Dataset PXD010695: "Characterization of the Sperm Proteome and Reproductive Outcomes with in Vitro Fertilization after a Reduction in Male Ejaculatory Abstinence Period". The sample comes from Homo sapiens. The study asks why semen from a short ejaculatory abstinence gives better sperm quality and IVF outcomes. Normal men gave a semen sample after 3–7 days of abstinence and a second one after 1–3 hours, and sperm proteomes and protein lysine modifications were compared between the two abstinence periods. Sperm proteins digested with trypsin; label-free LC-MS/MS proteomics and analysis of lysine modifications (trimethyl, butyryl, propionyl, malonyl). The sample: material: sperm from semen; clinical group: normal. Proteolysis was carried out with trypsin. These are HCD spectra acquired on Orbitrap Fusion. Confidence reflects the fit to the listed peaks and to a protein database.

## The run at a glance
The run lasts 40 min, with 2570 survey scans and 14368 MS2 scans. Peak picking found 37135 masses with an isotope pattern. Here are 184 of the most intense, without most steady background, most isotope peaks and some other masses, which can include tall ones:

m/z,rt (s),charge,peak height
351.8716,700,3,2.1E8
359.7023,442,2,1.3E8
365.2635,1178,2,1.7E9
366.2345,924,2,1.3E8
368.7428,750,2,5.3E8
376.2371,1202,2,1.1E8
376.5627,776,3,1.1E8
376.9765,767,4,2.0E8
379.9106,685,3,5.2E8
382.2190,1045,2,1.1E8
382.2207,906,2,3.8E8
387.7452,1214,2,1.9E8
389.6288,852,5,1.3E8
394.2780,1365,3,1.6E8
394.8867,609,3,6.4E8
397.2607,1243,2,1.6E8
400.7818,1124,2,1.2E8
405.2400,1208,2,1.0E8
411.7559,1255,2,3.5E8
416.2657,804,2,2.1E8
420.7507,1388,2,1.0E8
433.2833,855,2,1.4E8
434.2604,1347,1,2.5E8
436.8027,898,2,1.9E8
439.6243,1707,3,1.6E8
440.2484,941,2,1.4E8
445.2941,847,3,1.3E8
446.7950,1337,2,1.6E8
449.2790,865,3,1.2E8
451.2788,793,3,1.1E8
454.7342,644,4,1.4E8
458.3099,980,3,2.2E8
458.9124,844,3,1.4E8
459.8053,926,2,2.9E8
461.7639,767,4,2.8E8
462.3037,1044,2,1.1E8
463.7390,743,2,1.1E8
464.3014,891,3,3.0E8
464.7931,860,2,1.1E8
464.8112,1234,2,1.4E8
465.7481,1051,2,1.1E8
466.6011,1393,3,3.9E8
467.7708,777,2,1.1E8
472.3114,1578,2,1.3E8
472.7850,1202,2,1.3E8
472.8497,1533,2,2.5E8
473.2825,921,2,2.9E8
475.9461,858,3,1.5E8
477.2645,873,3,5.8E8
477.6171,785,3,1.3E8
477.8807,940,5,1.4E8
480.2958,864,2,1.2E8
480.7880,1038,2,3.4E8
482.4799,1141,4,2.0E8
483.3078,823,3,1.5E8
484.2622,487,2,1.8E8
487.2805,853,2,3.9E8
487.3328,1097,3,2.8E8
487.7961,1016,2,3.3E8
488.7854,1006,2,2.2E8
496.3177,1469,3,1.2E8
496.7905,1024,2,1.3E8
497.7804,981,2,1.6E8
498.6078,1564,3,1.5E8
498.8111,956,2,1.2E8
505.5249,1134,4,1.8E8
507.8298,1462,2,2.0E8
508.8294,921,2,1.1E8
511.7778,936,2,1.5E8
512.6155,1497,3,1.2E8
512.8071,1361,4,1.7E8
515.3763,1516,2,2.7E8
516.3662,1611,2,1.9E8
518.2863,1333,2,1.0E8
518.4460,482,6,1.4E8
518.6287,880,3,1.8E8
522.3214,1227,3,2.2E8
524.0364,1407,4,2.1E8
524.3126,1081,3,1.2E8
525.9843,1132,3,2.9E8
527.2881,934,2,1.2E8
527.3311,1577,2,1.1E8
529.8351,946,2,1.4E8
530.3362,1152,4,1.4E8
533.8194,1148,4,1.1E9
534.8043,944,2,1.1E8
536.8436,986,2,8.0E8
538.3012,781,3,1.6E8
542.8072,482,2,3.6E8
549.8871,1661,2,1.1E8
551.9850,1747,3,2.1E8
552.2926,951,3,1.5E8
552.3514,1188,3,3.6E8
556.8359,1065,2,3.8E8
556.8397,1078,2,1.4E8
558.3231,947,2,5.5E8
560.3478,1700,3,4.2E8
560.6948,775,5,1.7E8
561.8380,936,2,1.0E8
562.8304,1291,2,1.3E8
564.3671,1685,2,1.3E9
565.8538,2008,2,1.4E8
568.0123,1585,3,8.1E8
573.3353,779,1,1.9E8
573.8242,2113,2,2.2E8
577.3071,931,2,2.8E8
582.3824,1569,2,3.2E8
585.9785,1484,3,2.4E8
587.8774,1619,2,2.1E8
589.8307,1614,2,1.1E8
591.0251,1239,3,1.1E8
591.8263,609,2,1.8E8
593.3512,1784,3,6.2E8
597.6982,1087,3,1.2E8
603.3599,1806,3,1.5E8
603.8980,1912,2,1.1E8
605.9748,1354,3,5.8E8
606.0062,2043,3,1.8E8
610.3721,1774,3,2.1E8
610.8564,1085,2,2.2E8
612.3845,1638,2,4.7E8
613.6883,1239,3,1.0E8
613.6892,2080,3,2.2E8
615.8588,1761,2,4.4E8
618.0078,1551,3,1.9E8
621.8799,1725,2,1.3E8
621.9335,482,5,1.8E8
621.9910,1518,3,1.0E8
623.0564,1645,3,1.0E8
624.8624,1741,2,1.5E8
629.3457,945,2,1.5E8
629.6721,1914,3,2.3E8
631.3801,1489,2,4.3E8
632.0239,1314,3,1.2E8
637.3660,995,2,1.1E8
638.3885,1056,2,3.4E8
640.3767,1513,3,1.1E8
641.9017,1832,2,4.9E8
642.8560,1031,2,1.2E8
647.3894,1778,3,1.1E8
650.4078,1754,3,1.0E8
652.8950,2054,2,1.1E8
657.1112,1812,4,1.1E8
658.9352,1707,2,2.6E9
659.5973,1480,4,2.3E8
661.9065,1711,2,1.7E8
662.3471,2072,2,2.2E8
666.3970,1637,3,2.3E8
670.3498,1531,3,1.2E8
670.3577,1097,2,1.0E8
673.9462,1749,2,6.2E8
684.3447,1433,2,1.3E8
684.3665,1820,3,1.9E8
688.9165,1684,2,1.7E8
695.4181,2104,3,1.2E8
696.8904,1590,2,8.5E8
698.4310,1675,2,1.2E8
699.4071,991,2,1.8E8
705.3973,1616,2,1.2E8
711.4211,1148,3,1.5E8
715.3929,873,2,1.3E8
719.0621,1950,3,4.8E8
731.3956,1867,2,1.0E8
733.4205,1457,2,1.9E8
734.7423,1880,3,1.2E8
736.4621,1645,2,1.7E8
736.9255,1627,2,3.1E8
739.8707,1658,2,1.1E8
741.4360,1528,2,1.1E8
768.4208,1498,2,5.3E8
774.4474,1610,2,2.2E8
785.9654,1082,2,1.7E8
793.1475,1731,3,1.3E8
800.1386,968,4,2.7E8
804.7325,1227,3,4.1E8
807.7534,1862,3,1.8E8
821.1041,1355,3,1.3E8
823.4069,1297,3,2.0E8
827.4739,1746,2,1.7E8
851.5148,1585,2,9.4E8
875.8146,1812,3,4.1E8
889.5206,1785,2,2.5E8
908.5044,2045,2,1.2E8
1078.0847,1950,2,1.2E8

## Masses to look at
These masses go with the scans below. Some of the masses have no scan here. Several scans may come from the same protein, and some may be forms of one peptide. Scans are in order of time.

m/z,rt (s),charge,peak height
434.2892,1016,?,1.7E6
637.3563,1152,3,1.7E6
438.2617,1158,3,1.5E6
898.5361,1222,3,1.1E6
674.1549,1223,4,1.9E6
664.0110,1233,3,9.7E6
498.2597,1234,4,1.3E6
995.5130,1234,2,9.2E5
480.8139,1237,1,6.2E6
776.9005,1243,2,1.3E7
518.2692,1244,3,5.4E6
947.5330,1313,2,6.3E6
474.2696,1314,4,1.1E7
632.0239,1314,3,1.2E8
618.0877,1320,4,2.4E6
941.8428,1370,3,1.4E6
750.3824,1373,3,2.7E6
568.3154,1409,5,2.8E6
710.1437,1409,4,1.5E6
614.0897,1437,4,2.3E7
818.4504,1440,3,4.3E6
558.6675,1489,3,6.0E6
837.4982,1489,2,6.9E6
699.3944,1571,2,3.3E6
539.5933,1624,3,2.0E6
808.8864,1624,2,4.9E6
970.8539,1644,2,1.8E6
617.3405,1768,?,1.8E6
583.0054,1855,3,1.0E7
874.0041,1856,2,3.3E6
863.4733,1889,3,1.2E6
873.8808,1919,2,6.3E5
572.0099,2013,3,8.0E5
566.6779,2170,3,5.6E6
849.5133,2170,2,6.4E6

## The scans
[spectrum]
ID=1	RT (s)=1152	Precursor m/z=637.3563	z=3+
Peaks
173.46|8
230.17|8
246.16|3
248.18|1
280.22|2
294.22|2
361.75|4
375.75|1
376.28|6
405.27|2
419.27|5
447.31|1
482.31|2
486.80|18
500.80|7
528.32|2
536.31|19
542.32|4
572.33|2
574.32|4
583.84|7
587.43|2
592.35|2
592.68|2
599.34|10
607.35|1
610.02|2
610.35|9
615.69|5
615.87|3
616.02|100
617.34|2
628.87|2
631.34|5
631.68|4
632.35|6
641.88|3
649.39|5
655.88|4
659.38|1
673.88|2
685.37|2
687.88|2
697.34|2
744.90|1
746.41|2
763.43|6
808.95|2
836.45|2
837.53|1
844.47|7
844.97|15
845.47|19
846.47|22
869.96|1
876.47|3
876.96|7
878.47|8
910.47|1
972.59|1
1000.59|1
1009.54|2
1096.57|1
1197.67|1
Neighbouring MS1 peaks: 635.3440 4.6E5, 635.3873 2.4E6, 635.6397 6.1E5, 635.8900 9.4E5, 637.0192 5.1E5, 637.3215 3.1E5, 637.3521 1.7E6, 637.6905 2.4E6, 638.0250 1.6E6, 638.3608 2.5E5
Call: (tmt)-K(tmt)YSYM(ox)NIC(cam)K(tmt) (99%)
From: Outer dense fiber protein 1 (ODF1, Q14990)
Interpreted peaks:
  616.02 p-CH4SO+++
  846.47 y5-CH4SO
  536.31 y2
  230.17 intact tag
  500.80 b4++
  376.28 y1
  763.43 y4
  631.34 b6++
  419.27 b3++
  649.39 y3
  574.32 b5++
  631.68 p-NH3+++
  687.88 b7++
  294.22 b1++
  1009.54 y6-CH4SO
  587.43 b1
  746.41 y4-NH3
  1197.67 b6-CH4SO
  375.75 b2++
  1000.59 b4
  972.59 a4
  1096.57 y7-CH4SO
  837.53 b3
  910.47 y5

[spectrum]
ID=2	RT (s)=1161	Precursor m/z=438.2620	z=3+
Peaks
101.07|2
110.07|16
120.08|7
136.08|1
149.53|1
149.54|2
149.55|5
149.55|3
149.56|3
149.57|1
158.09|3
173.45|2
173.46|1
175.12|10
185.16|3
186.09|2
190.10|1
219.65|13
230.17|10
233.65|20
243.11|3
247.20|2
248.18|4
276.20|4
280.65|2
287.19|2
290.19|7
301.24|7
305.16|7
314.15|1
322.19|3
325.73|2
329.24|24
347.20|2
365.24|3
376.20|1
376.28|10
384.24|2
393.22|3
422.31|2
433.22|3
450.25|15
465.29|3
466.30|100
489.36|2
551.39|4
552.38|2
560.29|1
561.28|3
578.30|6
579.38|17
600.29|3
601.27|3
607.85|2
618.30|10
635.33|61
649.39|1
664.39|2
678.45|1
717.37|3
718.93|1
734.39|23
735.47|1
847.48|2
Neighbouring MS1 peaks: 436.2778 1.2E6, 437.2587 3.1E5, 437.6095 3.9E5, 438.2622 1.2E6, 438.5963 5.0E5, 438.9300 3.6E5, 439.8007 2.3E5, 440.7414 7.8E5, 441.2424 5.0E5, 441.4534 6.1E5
Call: (tmt)-VHLVGQGAFR (99%)
From: GH3 domain-containing protein (GHDC, Q8N2G8)
Interpreted peaks:
  466.30 b2
  635.33 y6
  329.24 b1
  734.39 y7
  233.65 b2++
  579.38 b3
  110.07 Imm-H
  450.25 y4
  230.17 intact tag
  175.12 y1
  618.30 y6-NH3
  301.24 a1
  290.19 b3++
  120.08 Imm-F
  305.16 y2-NH3
  578.30 y5
  551.39 a3
  158.09 y1-NH3
  322.19 y2
  433.22 y4-NH3
  561.28 y5-NH3
  393.22 y3
  717.37 y7-NH3
  243.11 internal-GQG
  847.48 y8
  101.07 Imm-Q
  186.09 internal-GQ
  735.47 b5
  314.15 internal-GQGA
  678.45 b4
  376.20 y3-NH3

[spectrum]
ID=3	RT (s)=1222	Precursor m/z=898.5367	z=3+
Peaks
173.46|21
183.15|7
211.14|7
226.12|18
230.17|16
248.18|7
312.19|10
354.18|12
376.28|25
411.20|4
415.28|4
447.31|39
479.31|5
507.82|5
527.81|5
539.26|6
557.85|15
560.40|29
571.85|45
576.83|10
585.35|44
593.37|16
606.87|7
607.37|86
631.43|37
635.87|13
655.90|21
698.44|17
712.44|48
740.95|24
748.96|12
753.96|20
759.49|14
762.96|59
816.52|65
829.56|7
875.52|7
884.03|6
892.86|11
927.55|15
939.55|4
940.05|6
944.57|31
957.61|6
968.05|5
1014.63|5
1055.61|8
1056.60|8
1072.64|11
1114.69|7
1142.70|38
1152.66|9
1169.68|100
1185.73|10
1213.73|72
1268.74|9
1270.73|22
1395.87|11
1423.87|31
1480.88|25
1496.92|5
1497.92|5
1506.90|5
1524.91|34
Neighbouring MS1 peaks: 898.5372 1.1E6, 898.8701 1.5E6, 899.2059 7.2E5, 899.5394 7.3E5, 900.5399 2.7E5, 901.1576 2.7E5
Call: (tmt)-LK(tmt)EQGQAPITPQQGQALAK(tmt) (99%)
From: Rho-related GTP-binding protein RhoG (RHOG, P84095)
Interpreted peaks:
  1169.68 y9
  607.37 b7++
  1213.73 b7
  816.52 y6
  762.96 b10++
  712.44 b9++
  571.85 b6++
  585.35 y9++
  447.31 y2
  1142.70 b6
  631.43 y4
  1524.91 b10
  944.57 y7
  1423.87 b9
  560.40 y3
  1480.88 y12
  376.28 y1
  1270.73 y10
  655.90 b8++
  753.96 b10-H2O++
  226.12 internal-PQ
  230.17 intact tag
  927.55 y7-NH3
  759.49 y5
  635.87 y10++
  354.18 internal-PQQ
  1072.64 y8
  1395.87 a9
  892.86 p-NH3+++
  576.83 y9-NH3++
  1185.73 a7
  312.19 internal-PIT
  1152.66 y9-NH3
  1056.60 y8-NH3 isotope
  1055.61 y8-NH3
  1114.69 a6
  875.52 b12++
  183.15 internal-PI-CO
  211.14 internal-PI
  829.56 b3
  940.05 b13++ isotope
  957.61 b4
  539.26 internal-PQQGQ
  1497.92 a10 isotope
  507.82 b5++
  968.05 b14++
  479.31 b4++
  1506.90 b10-H2O
  1496.92 a10
  1014.63 b5
  939.55 b13++
  415.28 b3++
  411.20 internal-PQQG

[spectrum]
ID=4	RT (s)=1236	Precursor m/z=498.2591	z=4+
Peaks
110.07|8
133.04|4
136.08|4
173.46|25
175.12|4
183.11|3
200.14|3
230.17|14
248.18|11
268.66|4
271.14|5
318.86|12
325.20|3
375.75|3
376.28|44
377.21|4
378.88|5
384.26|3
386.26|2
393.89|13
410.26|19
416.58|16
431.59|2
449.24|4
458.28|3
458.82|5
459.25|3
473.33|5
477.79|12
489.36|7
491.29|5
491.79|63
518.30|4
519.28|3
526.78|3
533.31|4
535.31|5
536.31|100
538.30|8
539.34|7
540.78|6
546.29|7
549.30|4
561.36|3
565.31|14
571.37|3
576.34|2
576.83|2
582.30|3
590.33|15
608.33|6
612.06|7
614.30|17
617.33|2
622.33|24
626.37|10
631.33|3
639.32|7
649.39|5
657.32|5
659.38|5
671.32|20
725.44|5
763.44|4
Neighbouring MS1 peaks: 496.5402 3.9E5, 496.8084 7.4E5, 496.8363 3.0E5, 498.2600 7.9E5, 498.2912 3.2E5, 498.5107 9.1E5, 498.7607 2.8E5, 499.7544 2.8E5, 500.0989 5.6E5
Relative to scan 1, this peptide measures about 79.96 Da heavier. Recurring here: scan 1's b2++, y1, y2, y3 and y4. Moved by the same mass, divided by the ion's charge: that scan's b3++ to 459.25, b4++ to 540.78, b5++ to 614.30, b6++ to 671.32.
Call: (tmt)-K(tmt)YS(ph)YM(ox)NIC(cam)K(tmt) (99%)
From: Outer dense fiber protein 1 (ODF1, Q14990)
Interpreted peaks:
  536.31 y2
  491.79 b4-H3PO4++
  376.28 y1
  622.33 b6-H3PO4++
  671.32 b6++
  410.26 b3-H3PO4++
  614.30 b5++
  230.17 intact tag
  565.31 b5-H3PO4++
  540.78 b4++
  649.39 y3
  136.08 Imm-Y
  763.44 y4
  518.30 y2-H2O
  133.04 Imm-C(cam)
  268.66 y2++
  375.75 b2++
  325.20 y3++
  459.25 b3++
  519.28 y2-NH3

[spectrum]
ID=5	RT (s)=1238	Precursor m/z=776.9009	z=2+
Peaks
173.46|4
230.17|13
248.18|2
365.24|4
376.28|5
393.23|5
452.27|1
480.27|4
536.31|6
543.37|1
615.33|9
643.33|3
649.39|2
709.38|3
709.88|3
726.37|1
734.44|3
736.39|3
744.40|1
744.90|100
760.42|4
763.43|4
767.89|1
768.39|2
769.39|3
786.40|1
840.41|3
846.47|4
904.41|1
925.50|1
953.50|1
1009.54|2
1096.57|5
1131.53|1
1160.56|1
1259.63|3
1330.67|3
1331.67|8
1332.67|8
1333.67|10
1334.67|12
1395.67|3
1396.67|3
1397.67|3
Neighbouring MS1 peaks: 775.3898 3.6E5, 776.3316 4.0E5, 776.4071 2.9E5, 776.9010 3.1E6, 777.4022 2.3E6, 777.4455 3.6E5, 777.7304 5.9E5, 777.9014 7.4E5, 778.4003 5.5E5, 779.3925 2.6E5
Compared with scan 1, the neutral mass is about 357.26 Da lighter. The peaks in common include that scan's y1, y2, y3 and y4. Moved by the same mass: that scan's b3 to 480.27 (b2 here), b4 to 643.33 (b3 here).
Call: (tmt)-YSYM(ox)NIC(cam)K(tmt) (99%)
From: Outer dense fiber protein 1 (ODF1, Q14990)
Interpreted peaks:
  744.90 p-CH4SO++
  230.17 intact tag
  615.33 a3
  536.31 y2
  1096.57 y7-CH4SO
  393.23 b1
  376.28 y1
  365.24 a1
  480.27 b2
  846.47 y5-CH4SO
  763.43 y4
  840.41 b5-CH4SO
  643.33 b3
  649.39 y3
  1009.54 y6-CH4SO
  768.39 p-NH3++
  1160.56 y7
  726.37 b4-CH4SO
  452.27 a2
  953.50 b6-CH4SO
  767.89 p-H2O++
  904.41 b5

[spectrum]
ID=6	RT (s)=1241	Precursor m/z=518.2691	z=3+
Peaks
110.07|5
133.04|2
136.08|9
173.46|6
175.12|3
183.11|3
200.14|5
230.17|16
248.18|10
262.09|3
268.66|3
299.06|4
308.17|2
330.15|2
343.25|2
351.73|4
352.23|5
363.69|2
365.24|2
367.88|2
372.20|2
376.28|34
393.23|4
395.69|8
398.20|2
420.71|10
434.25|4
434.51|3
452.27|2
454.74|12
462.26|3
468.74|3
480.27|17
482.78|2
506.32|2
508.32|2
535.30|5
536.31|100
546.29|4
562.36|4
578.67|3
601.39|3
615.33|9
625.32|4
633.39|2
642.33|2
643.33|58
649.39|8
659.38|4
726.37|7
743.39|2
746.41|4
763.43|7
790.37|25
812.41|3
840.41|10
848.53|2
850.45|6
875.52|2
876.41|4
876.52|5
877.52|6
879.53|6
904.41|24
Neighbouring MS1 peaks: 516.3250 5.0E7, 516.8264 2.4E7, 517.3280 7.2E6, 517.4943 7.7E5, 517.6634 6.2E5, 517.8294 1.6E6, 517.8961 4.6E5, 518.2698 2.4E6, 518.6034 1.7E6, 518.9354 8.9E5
Same neutral mass as scan 5, at another charge and at about the same time. Shared peaks include scan 5's b1, b2, b3, b5, y1, y2, y3 and y4.
Call: (tmt)-YSYM(ox)NIC(cam)K(tmt) (99%)
From: Outer dense fiber protein 1 (ODF1, Q14990)
Interpreted peaks:
  536.31 y2
  643.33 b3
  376.28 y1
  790.37 b4
  904.41 b5
  480.27 b2
  230.17 intact tag
  840.41 b5-CH4SO
  136.08 Imm-Y
  615.33 a3
  649.39 y3
  763.43 y4
  726.37 b4-CH4SO
  393.23 b1
  876.41 a5
  625.32 b3-H2O
  746.41 y4-NH3
  262.09 internal-M(ox)N
  268.66 y2++
  462.26 b2-H2O
  365.24 a1
  133.04 Imm-C(cam)
  452.27 a2

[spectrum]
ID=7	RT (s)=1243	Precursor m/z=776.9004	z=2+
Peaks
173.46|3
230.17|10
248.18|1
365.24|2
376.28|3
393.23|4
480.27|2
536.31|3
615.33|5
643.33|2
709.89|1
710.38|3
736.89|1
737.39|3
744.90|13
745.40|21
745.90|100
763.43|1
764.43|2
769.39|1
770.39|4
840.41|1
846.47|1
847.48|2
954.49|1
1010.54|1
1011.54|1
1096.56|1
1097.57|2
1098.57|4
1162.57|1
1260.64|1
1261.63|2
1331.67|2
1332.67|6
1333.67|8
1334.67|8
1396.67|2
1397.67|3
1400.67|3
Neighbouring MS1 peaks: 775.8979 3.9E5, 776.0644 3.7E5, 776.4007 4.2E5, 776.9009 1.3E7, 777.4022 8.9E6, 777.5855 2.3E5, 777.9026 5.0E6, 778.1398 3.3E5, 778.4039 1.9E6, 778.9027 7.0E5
Same neutral mass as scan 6, in a different charge state and at about the same time. Shared peaks include that scan's b1, b2, b3, y1, y2 and y4.
Call: (tmt)-YSYM(ox)NIC(cam)K(tmt) (90%)
From: Outer dense fiber protein 1 (ODF1, Q14990)
Interpreted peaks:
  745.40 p-CH4SO++ isotope
  744.90 p-CH4SO++
  230.17 intact tag
  615.33 a3
  393.23 b1
  536.31 y2
  376.28 y1
  365.24 a1
  480.27 b2
  643.33 b3
  840.41 b5-CH4SO
  763.43 y4
  846.47 y5-CH4SO
  1096.56 y7-CH4SO

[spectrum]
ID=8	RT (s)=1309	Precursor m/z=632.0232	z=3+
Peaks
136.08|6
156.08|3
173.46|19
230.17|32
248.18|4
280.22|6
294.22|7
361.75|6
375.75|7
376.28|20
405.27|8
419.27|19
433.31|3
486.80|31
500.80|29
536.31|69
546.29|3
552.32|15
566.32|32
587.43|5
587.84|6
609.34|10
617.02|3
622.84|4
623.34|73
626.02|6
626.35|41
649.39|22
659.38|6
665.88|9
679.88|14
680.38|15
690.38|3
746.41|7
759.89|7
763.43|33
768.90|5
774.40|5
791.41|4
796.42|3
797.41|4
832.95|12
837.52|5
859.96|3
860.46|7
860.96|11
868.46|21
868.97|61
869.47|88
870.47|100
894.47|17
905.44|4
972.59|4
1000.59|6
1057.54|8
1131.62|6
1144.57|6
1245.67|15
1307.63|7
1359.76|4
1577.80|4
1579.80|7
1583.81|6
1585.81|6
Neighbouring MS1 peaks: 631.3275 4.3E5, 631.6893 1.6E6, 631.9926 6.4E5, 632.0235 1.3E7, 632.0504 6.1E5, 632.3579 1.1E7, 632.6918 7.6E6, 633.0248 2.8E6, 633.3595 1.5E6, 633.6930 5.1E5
Compared with scan 1, this peptide measures about 16.00 Da lighter. Recurring here: scan 1's b3, b3++, b4, b4++, y1, y2, y3 and y4. Moved by the same mass, divided by the ion's charge: scan 1's b5++ to 566.32, b6++ to 623.34, b7++ to 679.88, y5 to 894.47.
Call: (tmt)-K(tmt)YSYMNIC(cam)K(tmt) (99%)
From: Outer dense fiber protein 1 (ODF1, Q14990)
Interpreted peaks:
  623.34 b6++
  536.31 y2
  626.35 p-NH3+++
  763.43 y4
  566.32 b5++
  230.17 intact tag
  500.80 b4++
  649.39 y3
  376.28 y1
  419.27 b3++
  894.47 y5
  1245.67 b6
  680.38 b7++ isotope
  679.88 b7++
  1057.54 y6
  746.41 y4-NH3
  375.75 b2++
  759.89 b8++
  294.22 b1++
  1307.63 y8
  626.02 p-H2O+++
  1144.57 y7
  1000.59 b4
  1131.62 b5
  136.08 Imm-Y
  837.52 b3
  587.43 b1
  972.59 a4

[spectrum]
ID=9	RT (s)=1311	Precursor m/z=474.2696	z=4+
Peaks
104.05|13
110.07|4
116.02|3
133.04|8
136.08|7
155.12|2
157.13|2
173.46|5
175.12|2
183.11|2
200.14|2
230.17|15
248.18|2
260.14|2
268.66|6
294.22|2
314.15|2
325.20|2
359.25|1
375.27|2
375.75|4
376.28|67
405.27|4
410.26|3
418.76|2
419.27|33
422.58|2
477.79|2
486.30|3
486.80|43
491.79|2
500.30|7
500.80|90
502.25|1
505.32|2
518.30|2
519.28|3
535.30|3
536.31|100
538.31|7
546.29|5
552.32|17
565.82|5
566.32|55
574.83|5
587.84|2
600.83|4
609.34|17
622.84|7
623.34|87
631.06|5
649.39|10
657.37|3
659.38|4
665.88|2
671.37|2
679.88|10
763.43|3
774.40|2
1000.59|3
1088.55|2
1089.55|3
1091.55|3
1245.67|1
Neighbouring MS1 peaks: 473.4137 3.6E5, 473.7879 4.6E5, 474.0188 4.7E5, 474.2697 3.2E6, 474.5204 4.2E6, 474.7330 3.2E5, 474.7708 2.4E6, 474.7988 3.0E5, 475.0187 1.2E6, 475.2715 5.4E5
The same neutral mass as scan 8, in a different charge state and at about the same time. The peaks in common include that scan's b5++, b6, b6++, b7++, y1, y2, y3 and y4.
Call: (tmt)-K(tmt)YSYMNIC(cam)K(tmt) (99%)
From: Outer dense fiber protein 1 (ODF1, Q14990)
Interpreted peaks:
  536.31 y2
  500.80 b4++
  623.34 b6++
  376.28 y1
  566.32 b5++
  419.27 b3++
  230.17 intact tag
  104.05 Imm-M
  649.39 y3
  679.88 b7++
  133.04 Imm-C(cam)
  136.08 Imm-Y
  268.66 y2++
  375.75 b2++
  519.28 y2-NH3
  410.26 b3-H2O++
  1000.59 b4
  763.43 y4
  260.14 y2-NH3++
  491.79 b4-H2O++
  294.22 b1++
  671.37 b7-NH3++
  325.20 y3++
  518.30 y2-H2O
  1245.67 b6
  359.25 y1-NH3

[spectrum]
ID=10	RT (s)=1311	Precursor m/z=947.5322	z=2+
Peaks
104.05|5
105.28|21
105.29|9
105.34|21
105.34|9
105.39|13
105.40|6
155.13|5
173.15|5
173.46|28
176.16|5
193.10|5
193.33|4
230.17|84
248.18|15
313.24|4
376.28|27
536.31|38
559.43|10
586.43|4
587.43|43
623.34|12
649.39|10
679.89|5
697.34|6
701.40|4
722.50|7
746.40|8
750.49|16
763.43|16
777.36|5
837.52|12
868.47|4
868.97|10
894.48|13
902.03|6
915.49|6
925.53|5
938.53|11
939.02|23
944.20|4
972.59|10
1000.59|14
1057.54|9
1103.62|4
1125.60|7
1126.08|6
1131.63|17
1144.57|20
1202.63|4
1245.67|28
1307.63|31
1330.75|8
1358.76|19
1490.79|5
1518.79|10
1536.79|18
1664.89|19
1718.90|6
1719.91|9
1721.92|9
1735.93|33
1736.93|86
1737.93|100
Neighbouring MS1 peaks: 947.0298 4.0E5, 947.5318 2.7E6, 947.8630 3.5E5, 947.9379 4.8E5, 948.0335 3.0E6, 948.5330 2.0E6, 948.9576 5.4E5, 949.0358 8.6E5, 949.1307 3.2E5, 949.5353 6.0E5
The same neutral mass as scan 9, at another charge and at about the same time. The peaks in common include that scan's b4, b6, b6++, b7++, y1, y2, y3 and y4.
Call: (tmt)-K(tmt)YSYMNIC(cam)K(tmt) (99%)
From: Outer dense fiber protein 1 (ODF1, Q14990)
Interpreted peaks:
  230.17 intact tag
  587.43 b1
  536.31 y2
  1307.63 y8
  1245.67 b6
  376.28 y1
  939.02 p-NH3++
  1144.57 y7
  1358.76 b7
  1131.63 b5
  750.49 b2
  763.43 y4
  1000.59 b4
  894.48 y5
  623.34 b6++
  837.52 b3
  938.53 p-H2O++
  559.43 a1
  1518.79 b8
  649.39 y3
  972.59 a4
  1057.54 y6
  746.40 y4-NH3
  1330.75 a7
  722.50 a2
  1490.79 a8
  679.89 b7++
  104.05 Imm-M

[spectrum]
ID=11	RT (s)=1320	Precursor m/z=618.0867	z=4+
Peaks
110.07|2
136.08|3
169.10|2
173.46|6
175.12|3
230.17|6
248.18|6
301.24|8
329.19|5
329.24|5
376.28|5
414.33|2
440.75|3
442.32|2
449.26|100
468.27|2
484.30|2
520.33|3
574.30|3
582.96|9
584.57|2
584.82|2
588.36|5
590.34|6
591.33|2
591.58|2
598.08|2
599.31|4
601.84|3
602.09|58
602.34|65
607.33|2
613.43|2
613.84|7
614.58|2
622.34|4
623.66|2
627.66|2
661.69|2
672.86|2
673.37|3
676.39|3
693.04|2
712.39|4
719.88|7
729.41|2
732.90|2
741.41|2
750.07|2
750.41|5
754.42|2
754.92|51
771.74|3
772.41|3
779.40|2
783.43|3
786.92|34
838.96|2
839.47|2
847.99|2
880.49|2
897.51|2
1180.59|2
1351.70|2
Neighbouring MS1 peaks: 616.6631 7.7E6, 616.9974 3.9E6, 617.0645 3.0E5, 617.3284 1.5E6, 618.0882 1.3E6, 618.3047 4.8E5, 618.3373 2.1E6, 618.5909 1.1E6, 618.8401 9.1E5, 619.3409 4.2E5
Call: (tmt)-VLM(ox)ATNRPDTLDPALMRPGR (99%)
From: 26S proteasome regulatory subunit 7 (PSMC2, P35998)
Interpreted peaks:
  449.26 y8++
  602.34 p-CH4SO++++ isotope
  602.09 p-CH4SO++++
  786.92 b12++
  301.24 a1
  719.88 y13++
  613.84 y11++
  230.17 intact tag
  329.24 b1
  329.19 y3
  712.39 y6-NH3
  622.34 b9++
  599.31 y5-NH3
  440.75 y8-NH3++
  175.12 y1
  783.43 y7-NH3
  442.32 b2
  169.10 internal-PA
  672.86 b10++
  627.66 y17+++
  880.49 y8-NH3
  414.33 a2
  468.27 y4-NH3
  897.51 y8

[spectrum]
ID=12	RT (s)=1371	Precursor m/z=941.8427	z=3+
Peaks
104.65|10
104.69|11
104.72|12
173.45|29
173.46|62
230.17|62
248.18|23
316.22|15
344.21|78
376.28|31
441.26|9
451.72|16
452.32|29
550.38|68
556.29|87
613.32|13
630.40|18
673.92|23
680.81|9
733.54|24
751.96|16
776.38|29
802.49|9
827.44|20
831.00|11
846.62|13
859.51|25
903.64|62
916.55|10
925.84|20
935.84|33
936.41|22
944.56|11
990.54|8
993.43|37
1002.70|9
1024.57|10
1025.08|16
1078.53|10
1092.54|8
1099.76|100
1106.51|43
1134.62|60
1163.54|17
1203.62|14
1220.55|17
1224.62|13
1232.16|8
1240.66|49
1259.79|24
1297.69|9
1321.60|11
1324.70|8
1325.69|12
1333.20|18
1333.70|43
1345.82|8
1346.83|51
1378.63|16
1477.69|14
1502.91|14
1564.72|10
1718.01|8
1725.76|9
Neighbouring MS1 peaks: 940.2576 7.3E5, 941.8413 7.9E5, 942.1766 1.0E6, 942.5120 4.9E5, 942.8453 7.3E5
Call: (tmt)-NPN(deam)GYC(cam)GLGGTGVSC(cam)PVGIK(tmt)K(tmt) (99%)
From: Mitochondrial peptide methionine sulfoxide reductase (MSRA, Q9UJ68)
Interpreted peaks:
  1099.76 y6
  556.29 b3
  344.21 b1
  550.38 y6++
  230.17 intact tag
  903.64 y4
  1134.62 y18++
  1346.83 y8
  1240.66 y20++
  1106.51 b8
  993.43 b7
  935.84 p-H2O+++
  376.28 y1
  452.32 y4++
  776.38 b5
  859.51 y13++
  733.54 y2
  1259.79 y7
  673.92 y8++
  936.41 b6
  827.44 y20+++
  630.40 y7++
  1163.54 b9
  1220.55 b10
  751.96 y10++
  1378.63 b12
  316.22 a1
  1502.91 y10
  1477.69 b13
  613.32 b4
  1224.62 b20++
  846.62 y3
  1321.60 b11
  944.56 y15++
  831.00 y12++
  1024.57 y16++
  1564.72 b14
  802.49 y11++
  1002.70 y5
  441.26 b2
  1232.16 y20-NH3++
  1718.01 y13

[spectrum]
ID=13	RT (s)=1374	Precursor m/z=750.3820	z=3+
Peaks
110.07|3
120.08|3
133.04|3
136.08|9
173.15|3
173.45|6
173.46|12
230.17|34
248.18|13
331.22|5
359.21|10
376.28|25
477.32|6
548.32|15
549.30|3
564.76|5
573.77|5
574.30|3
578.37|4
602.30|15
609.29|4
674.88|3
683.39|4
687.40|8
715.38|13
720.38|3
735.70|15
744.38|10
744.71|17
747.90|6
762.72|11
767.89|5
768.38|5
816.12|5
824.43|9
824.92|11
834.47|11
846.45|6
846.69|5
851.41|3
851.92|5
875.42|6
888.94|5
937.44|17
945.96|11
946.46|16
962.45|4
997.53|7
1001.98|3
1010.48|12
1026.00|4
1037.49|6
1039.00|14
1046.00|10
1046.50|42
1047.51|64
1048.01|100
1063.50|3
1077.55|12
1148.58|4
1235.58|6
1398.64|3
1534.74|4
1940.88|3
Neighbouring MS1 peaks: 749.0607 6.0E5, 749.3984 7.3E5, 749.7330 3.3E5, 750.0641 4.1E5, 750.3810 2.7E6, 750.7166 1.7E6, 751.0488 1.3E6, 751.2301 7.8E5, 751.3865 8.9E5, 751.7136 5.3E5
Call: (tmt)-ENELC(cam)STTAYFRGDK(tmt) (99%)
From: Prostate and testis expressed protein 4 (PATE4, P0C8F1)
Interpreted peaks:
  230.17 intact tag
  376.28 y1
  744.71 p-NH3+++
  937.44 b14++
  548.32 y3
  602.30 b3
  715.38 b4
  945.96 y14++
  834.47 y5-NH3
  824.92 y12++ isotope
  744.38 p-H2O+++
  359.21 b1
  136.08 Imm-Y
  824.43 y12++
  687.40 y4-NH3
  997.53 y6-NH3
  875.42 b5
  1235.58 b9
  767.89 y11++
  888.94 y13++
  851.92 b12++ isotope
  331.22 a1
  962.45 b6
  1534.74 y11
  133.04 Imm-C(cam)
  1063.50 b7
  851.41 b12++
  574.30 a3
  120.08 Imm-F
  1398.64 b10

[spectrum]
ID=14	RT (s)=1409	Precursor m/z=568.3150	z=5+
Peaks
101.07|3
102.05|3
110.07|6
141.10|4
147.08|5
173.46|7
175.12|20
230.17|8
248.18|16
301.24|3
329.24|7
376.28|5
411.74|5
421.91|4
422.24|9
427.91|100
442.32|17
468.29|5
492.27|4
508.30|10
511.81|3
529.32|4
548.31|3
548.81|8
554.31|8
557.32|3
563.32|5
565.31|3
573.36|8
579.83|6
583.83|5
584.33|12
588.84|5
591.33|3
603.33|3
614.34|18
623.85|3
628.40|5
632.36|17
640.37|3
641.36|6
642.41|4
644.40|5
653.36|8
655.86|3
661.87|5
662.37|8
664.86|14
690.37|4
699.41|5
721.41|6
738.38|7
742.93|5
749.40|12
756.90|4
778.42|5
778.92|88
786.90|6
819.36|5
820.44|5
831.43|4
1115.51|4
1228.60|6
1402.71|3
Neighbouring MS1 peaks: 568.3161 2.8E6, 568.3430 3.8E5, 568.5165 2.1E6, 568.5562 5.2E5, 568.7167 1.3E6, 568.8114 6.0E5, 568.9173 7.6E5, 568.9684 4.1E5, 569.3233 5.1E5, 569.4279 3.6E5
Relative to scan 11, this peptide measures about 368.22 Da heavier. Recurring here: scan 11's b1, b2 and y1.
Call: (tmt)-VLMATNRPDTLDPALMRPGRLDR (99%)
From: 26S proteasome regulatory subunit 7 (PSMC2, P35998)
Interpreted peaks:
  427.91 y11+++
  778.92 b12++
  175.12 y1
  614.34 b9++
  632.36 y11-H2O++
  442.32 b2
  664.86 b10++
  584.33 y10-NH3++
  508.30 b7++
  230.17 intact tag
  573.36 b3
  548.81 y9-NH3++
  329.24 b1
  721.41 b11++
  641.36 y11++
  583.83 y10-H2O++
  644.40 b4
  690.37 y12-NH3++
  492.27 y8-NH3++
  301.24 a1
  655.86 b10-H2O++
  548.31 b8-NH3++
  557.32 y9++

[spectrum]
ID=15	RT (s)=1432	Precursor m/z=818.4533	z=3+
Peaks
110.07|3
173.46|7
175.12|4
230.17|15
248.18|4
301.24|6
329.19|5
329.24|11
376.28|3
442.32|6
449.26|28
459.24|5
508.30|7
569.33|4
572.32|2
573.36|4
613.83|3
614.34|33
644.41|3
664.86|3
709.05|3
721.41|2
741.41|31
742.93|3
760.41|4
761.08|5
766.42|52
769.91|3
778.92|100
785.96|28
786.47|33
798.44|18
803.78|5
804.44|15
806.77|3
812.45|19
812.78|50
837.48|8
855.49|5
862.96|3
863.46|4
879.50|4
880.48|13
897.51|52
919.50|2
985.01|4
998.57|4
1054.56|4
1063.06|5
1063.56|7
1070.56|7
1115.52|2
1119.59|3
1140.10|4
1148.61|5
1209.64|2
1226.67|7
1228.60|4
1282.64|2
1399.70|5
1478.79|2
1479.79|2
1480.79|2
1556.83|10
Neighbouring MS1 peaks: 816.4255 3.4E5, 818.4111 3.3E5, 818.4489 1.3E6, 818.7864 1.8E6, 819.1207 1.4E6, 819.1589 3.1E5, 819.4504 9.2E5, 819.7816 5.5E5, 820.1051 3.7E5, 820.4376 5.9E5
Relative to scan 11, the neutral mass is about 15.98 Da lighter. The peaks in common include scan 11's b1, b2, y1, y3, y8, y8++ and y11++. Moved by the same mass, divided by the ion's charge: scan 11's b9++ to 614.34, b10++ to 664.86, b12++ to 778.92.
Call: (tmt)-VLMATNRPDTLDPALMRPGR (99%)
From: 26S proteasome regulatory subunit 7 (PSMC2, P35998)
Interpreted peaks:
  778.92 b12++
  897.51 y8
  812.78 p-NH3+++
  614.34 b9++
  449.26 y8++
  812.45 p-H2O+++
  230.17 intact tag
  880.48 y8-NH3
  329.24 b1
  1556.83 b12
  508.30 b7++
  1226.67 y11
  301.24 a1
  442.32 b2
  329.19 y3
  573.36 b3
  175.12 y1
  863.46 b14++ isotope
  998.57 b7-NH3
  1054.56 b17-NH3++
  569.33 internal-PALMR
  769.91 b12-H2O++
  664.86 b10++
  613.83 y11++
  644.41 b4
  862.96 b14++
  721.41 b11++
  919.50 b15++

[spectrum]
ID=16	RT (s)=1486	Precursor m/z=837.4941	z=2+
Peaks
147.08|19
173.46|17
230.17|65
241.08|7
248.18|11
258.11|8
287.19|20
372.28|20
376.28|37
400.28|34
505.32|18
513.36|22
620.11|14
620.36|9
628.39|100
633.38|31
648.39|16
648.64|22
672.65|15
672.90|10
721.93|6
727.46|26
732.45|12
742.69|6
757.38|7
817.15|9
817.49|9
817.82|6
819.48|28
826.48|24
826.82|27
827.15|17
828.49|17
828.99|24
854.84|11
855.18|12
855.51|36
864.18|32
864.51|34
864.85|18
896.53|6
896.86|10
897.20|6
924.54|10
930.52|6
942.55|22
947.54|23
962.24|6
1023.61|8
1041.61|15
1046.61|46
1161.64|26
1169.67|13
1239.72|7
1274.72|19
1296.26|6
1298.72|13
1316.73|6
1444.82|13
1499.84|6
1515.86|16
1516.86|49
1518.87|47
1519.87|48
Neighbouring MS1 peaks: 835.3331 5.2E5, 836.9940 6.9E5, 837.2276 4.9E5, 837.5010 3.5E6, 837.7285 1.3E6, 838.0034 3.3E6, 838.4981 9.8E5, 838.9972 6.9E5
Call: (tmt)-GILDVQSVQEK(tmt) (99%)
From: Small VCP/p97-interacting protein (SVIP, Q8NHG7)
Interpreted peaks:
  628.39 b4
  230.17 intact tag
  1046.61 y7
  376.28 y1
  855.51 b6
  400.28 b2
  633.38 y3
  819.48 y5
  727.46 b5
  1161.64 y8
  828.99 p-NH3++
  947.54 y6
  942.55 b7
  513.36 b3
  287.19 b1
  372.28 a2
  1274.72 y9
  505.32 y2
  828.49 p-H2O++
  1041.61 b8
  1298.72 b10
  1169.67 b9
  732.45 y4
  924.54 b7-H2O
  258.11 internal-QE
  1023.61 b8-H2O

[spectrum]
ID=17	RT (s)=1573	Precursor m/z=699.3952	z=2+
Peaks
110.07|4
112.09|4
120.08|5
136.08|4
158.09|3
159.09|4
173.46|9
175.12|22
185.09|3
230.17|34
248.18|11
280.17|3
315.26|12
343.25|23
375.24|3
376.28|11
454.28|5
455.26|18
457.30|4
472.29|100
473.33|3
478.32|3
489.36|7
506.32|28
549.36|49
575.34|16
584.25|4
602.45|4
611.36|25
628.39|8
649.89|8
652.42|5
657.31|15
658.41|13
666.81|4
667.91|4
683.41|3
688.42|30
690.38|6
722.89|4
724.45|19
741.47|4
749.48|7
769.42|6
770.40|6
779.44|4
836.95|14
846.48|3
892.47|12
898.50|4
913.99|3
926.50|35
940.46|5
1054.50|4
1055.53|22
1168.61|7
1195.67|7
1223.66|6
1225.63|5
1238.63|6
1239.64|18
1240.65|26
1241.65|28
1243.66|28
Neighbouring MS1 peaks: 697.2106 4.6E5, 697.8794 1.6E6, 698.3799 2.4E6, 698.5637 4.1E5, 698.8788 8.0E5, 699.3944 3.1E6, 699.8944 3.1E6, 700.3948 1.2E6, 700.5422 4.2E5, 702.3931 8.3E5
Call: no confident match

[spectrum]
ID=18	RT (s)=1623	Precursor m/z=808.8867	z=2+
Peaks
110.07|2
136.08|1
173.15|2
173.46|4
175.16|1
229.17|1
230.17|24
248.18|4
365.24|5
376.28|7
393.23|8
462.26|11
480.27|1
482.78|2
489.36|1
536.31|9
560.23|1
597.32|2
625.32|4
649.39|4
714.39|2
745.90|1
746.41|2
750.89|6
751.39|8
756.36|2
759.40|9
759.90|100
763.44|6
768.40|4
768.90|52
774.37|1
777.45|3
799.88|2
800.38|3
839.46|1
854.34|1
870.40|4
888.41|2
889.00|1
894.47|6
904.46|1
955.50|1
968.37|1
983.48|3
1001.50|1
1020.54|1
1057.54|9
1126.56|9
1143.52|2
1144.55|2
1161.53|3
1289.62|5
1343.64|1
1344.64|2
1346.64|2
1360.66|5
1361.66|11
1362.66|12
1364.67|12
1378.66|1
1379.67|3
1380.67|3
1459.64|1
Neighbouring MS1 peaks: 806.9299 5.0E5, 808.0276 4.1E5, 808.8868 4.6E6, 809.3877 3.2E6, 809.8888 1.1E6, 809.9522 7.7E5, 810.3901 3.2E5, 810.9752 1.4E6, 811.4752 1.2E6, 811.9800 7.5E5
Compared with scan 5, this peptide measures about 63.97 Da heavier. The peaks in common include scan 5's b1, y1, y2, y3 and y4. Moved by the same mass: that scan's b5 to 968.37.
Call: (tmt)-YS(ph)YMNIC(cam)K(tmt) (99%)
From: Outer dense fiber protein 1 (ODF1, Q14990)
Interpreted peaks:
  759.90 p-H3PO4++
  230.17 intact tag
  462.26 b2-H3PO4
  1126.56 y7-H3PO4
  536.31 y2
  1057.54 y6
  393.23 b1
  376.28 y1
  894.47 y5
  763.44 y4
  365.24 a1
  625.32 b3-H3PO4
  649.39 y3
  870.40 b5-H3PO4
  800.38 p-NH3++
  983.48 b6-H3PO4
  799.88 p-H2O++
  746.41 y4-NH3
  756.36 b4-H3PO4
  1143.52 b7-H3PO4
  968.37 b5
  854.34 b4
  560.23 b2
  136.08 Imm-Y

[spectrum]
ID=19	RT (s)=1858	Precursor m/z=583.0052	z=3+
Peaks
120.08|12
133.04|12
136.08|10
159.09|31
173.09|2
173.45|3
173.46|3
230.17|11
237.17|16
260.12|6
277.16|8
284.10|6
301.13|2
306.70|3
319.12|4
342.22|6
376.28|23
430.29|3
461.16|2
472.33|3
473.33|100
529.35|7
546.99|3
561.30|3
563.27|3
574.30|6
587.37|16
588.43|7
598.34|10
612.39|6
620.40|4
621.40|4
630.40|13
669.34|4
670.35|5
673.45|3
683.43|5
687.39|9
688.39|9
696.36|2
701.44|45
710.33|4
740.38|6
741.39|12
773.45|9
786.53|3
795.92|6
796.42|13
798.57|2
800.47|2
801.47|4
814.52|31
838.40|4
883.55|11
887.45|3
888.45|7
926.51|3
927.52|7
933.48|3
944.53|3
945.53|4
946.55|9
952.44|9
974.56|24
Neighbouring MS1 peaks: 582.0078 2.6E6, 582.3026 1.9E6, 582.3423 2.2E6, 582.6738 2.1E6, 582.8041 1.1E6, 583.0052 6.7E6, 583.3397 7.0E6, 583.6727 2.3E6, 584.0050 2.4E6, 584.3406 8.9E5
Call: (tmt)-LSVTALC(cam)WNPK(tmt) (99%)
From: Dynein axonemal intermediate chain 1 (DNAI1, Q9UI46)
Interpreted peaks:
  473.33 y2
  701.44 b5
  159.09 Imm-W
  814.52 b6
  974.56 b7
  376.28 y1
  587.37 y3
  237.17 y2++
  630.40 b4
  133.04 Imm-C(cam)
  230.17 intact tag
  773.45 y4
  529.35 b3
  612.39 b4-H2O
  683.43 b5-H2O
  430.29 b2
  933.48 y5
  786.53 a6
  673.45 a5
  173.09 internal-TA
  461.16 internal-C(cam)WN
  301.13 internal-WN

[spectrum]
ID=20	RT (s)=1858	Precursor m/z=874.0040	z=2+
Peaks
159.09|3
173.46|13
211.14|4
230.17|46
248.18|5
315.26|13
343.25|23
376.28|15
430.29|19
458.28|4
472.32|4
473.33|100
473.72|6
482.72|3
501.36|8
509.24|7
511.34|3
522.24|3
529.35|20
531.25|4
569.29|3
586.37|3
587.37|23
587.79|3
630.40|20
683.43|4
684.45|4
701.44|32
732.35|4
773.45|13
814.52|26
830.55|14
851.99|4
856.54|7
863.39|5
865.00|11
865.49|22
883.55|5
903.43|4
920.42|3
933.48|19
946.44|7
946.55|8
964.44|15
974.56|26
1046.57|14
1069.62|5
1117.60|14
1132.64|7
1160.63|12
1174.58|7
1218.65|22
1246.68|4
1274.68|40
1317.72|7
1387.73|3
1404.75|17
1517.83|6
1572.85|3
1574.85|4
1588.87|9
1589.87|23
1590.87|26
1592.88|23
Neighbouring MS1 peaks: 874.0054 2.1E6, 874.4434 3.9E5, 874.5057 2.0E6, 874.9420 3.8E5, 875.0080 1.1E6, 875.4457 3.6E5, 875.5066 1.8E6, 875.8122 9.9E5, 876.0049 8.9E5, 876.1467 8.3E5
The same neutral mass as scan 19, at another charge and at about the same time. The peaks in common include that scan's b5, b6, b7, y1, y2, y3, y4 and y5.
Call: (tmt)-LSVTALC(cam)WNPK(tmt) (99%)
From: Dynein axonemal intermediate chain 1 (DNAI1, Q9UI46)
Interpreted peaks:
  473.33 y2
  230.17 intact tag
  1274.68 b9
  701.44 b5
  814.52 b6
  974.56 b7
  343.25 b1
  587.37 y3
  865.49 p-NH3++
  1218.65 y8
  630.40 b4
  529.35 b3
  430.29 b2
  933.48 y5
  1404.75 y10
  376.28 y1
  1117.60 y7
  1046.57 y6
  315.26 a1
  773.45 y4
  1160.63 b8
  865.00 p-H2O++
  501.36 a3
  946.55 a7
  1132.64 a8
  1317.72 y9
  683.43 b5-H2O
  1246.68 a9
  159.09 Imm-W
  1387.73 y10-NH3
  511.34 b3-H2O

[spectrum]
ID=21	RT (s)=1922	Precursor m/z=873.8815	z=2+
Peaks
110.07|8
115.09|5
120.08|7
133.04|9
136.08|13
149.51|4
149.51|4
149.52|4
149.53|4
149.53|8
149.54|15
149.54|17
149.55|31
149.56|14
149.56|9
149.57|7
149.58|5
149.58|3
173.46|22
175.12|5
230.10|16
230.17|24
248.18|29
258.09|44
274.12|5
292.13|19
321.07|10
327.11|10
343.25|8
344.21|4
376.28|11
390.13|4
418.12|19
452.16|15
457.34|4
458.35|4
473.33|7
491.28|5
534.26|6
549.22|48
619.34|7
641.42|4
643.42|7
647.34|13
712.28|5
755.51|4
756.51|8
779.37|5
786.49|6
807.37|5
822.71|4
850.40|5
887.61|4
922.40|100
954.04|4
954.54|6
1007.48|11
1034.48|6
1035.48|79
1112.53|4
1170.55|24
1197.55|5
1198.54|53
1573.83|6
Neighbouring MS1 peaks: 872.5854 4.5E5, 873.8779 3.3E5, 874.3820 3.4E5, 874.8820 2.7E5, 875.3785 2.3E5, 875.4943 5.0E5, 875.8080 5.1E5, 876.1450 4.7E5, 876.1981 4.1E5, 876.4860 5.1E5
Call: (tmt)-SC(cam)GLC(cam)DLYPC(cam)C(cam)L (99%)
From: Outer dense fiber protein 1 (ODF1, Q14990)
Interpreted peaks:
  922.40 b6
  1035.48 b7
  1198.54 b8
  549.22 y4
  258.09 internal-PC(cam)
  230.17 intact tag
  1170.55 a8
  292.13 y2
  418.12 internal-PC(cam)C(cam)
  230.10 internal-PC(cam)-CO
  452.16 y3
  136.08 Imm-Y
  647.34 b4
  1007.48 a7
  321.07 internal-C(cam)C(cam)
  133.04 Imm-C(cam)
  619.34 a4
  534.26 b3
  274.12 y2-H2O
  807.37 b5
  779.37 a5
  712.28 y5

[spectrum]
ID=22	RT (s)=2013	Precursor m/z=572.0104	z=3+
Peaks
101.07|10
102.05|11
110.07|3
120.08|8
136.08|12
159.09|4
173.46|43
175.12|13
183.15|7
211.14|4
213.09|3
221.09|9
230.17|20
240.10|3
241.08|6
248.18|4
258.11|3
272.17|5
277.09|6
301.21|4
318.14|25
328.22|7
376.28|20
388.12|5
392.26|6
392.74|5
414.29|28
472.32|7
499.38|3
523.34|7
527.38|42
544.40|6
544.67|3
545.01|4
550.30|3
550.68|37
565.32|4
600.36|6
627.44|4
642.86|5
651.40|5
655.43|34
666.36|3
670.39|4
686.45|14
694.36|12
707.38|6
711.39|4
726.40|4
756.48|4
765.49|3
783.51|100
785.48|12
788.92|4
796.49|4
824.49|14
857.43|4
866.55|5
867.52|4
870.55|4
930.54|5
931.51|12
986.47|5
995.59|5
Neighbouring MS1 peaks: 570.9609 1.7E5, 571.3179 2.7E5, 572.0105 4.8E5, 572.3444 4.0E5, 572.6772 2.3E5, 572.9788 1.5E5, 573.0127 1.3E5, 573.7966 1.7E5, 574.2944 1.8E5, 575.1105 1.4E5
Call: (tmt)-ALLQEM(ox)PLTALLR (99%)
From: RNA-binding protein RO60 (RO60, P10155)
Interpreted peaks:
  783.51 y7
  527.38 b3
  550.68 p-CH4SO+++
  655.43 b4
  414.29 b2
  230.17 intact tag
  686.45 y6
  175.12 y1
  931.51 b6
  102.05 Imm-E
  101.07 Imm-Q
  183.15 internal-PL-CO
  472.32 y4
  277.09 internal-EM(ox)
  392.26 y7++
  930.54 y8
  995.59 y9-CH4SO
  866.55 y8-CH4SO
  211.14 internal-PL
  301.21 b1
  627.44 a4
  867.52 b6-CH4SO
  258.11 internal-QE
  765.49 y7-H2O
  499.38 a3
  240.10 internal-QE-H2O

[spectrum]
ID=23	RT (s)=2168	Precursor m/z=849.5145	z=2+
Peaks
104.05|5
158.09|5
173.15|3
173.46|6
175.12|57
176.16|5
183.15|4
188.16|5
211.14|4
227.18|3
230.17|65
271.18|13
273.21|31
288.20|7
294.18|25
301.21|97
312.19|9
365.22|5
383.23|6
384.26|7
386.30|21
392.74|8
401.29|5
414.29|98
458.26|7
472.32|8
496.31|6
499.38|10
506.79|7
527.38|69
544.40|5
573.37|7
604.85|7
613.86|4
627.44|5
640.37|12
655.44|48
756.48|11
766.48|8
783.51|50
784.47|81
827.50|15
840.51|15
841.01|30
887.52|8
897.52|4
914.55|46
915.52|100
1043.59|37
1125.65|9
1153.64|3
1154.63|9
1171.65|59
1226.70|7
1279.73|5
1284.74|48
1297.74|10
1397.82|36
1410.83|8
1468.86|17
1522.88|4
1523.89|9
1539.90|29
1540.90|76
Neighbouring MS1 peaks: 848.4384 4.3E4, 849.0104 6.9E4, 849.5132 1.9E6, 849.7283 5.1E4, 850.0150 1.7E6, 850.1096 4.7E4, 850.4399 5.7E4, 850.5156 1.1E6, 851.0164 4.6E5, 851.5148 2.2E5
Compared with scan 22, this peptide measures about 15.99 Da lighter. Recurring here: that scan's b1, b2, b3, b4, y1, y4 and y7. Shifted by that mass: scan 22's b6 to 915.52, y8 to 914.55.
Call: (tmt)-ALLQEMPLTALLR (99%)
From: RNA-binding protein RO60 (RO60, P10155)
Interpreted peaks:
  915.52 b6
  414.29 b2
  301.21 b1
  784.47 b5
  527.38 b3
  230.17 intact tag
  1171.65 y10
  175.12 y1
  783.51 y7
  1284.74 y11
  655.44 b4
  914.55 y8
  1043.59 y9
  1397.82 y12
  273.21 a1
  841.01 p-NH3++
  294.18 internal-PLT-H2O
  386.30 a2
  840.51 p-H2O++
  271.18 y2-NH3
  756.48 a5
  499.38 a3
  1297.74 b10
  1125.65 b8
  312.19 internal-PLT
  1154.63 y10-NH3
  472.32 y4
  1410.83 b11
  766.48 y7-NH3
  887.52 a6
  573.37 y5
  384.26 y3-NH3
  1226.70 b9
  288.20 y2
  496.31 internal-PLTAL
  383.23 internal-PLTA
  627.44 a4
  158.09 y1-NH3
  104.05 Imm-M
  401.29 y3
  1279.73 b10-H2O
  211.14 internal-PL
  183.15 internal-PL-CO
  227.18 internal-LL
  1153.64 y10-H2O

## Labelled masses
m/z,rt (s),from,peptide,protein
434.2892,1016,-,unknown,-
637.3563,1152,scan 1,(tmt)-K(tmt)YSYM(ox)NIC(cam)K(tmt),ODF1
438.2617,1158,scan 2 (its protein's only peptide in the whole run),(tmt)-VHLVGQGAFR,GHDC (rests on one peptide)
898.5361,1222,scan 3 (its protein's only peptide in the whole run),(tmt)-LK(tmt)EQGQAPITPQQGQALAK(tmt),RHOG (rests on one peptide)
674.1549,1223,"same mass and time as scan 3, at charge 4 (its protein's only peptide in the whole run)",(tmt)-LK(tmt)EQGQAPITPQQGQALAK(tmt),RHOG (rests on one peptide)
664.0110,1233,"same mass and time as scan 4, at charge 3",(tmt)-K(tmt)YS(ph)YM(ox)NIC(cam)K(tmt),ODF1
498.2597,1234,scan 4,(tmt)-K(tmt)YS(ph)YM(ox)NIC(cam)K(tmt),ODF1
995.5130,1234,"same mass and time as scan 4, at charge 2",(tmt)-K(tmt)YS(ph)YM(ox)NIC(cam)K(tmt),ODF1
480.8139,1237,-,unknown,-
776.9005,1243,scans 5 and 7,(tmt)-YSYM(ox)NIC(cam)K(tmt),ODF1
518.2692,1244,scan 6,(tmt)-YSYM(ox)NIC(cam)K(tmt),ODF1
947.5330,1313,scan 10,(tmt)-K(tmt)YSYMNIC(cam)K(tmt),ODF1
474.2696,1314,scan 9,(tmt)-K(tmt)YSYMNIC(cam)K(tmt),ODF1
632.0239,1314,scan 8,(tmt)-K(tmt)YSYMNIC(cam)K(tmt),ODF1
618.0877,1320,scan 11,(tmt)-VLM(ox)ATNRPDTLDPALMRPGR,PSMC2
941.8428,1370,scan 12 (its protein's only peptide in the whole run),(tmt)-NPN(deam)GYC(cam)GLGGTGVSC(cam)PVGIK(tmt)K(tmt),MSRA (rests on one peptide)
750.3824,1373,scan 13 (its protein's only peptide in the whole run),(tmt)-ENELC(cam)STTAYFRGDK(tmt),PATE4 (rests on one peptide)
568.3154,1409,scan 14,(tmt)-VLMATNRPDTLDPALMRPGRLDR,PSMC2
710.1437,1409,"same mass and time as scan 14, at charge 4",(tmt)-VLMATNRPDTLDPALMRPGRLDR,PSMC2
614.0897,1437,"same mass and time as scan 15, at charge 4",(tmt)-VLMATNRPDTLDPALMRPGR,PSMC2
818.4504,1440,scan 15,(tmt)-VLMATNRPDTLDPALMRPGR,PSMC2
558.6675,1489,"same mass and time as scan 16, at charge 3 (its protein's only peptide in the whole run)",(tmt)-GILDVQSVQEK(tmt),SVIP (rests on one peptide)
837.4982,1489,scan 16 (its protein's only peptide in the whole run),(tmt)-GILDVQSVQEK(tmt),SVIP (rests on one peptide)
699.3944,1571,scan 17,unknown,-
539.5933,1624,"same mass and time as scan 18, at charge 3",(tmt)-YS(ph)YMNIC(cam)K(tmt),ODF1
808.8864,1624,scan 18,(tmt)-YS(ph)YMNIC(cam)K(tmt),ODF1
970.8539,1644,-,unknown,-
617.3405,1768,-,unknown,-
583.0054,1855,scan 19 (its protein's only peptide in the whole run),(tmt)-LSVTALC(cam)WNPK(tmt),DNAI1 (rests on one peptide)
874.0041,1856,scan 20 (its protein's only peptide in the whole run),(tmt)-LSVTALC(cam)WNPK(tmt),DNAI1 (rests on one peptide)
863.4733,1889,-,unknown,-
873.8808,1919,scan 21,(tmt)-SC(cam)GLC(cam)DLYPC(cam)C(cam)L,ODF1
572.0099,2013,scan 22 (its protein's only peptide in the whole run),(tmt)-ALLQEM(ox)PLTALLR,RO60 (rests on one peptide)
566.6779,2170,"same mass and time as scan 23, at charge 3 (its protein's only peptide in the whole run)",(tmt)-ALLQEMPLTALLR,RO60 (rests on one peptide)
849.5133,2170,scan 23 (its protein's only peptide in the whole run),(tmt)-ALLQEMPLTALLR,RO60 (rests on one peptide)

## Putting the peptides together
- Scans 1, 4, 5, 6, 7, 8, 9, 10, 18 and 21: 3 peptides of Outer dense fiber protein 1 (ODF1, Q14990). These scans cover residues 64-75 and 165-173 of its 250 residues.
- Scans 11, 14 and 15: 2 peptides of 26S proteasome regulatory subunit 7 (PSMC2, P35998). These scans cover residues 317-339 of its 433 residues.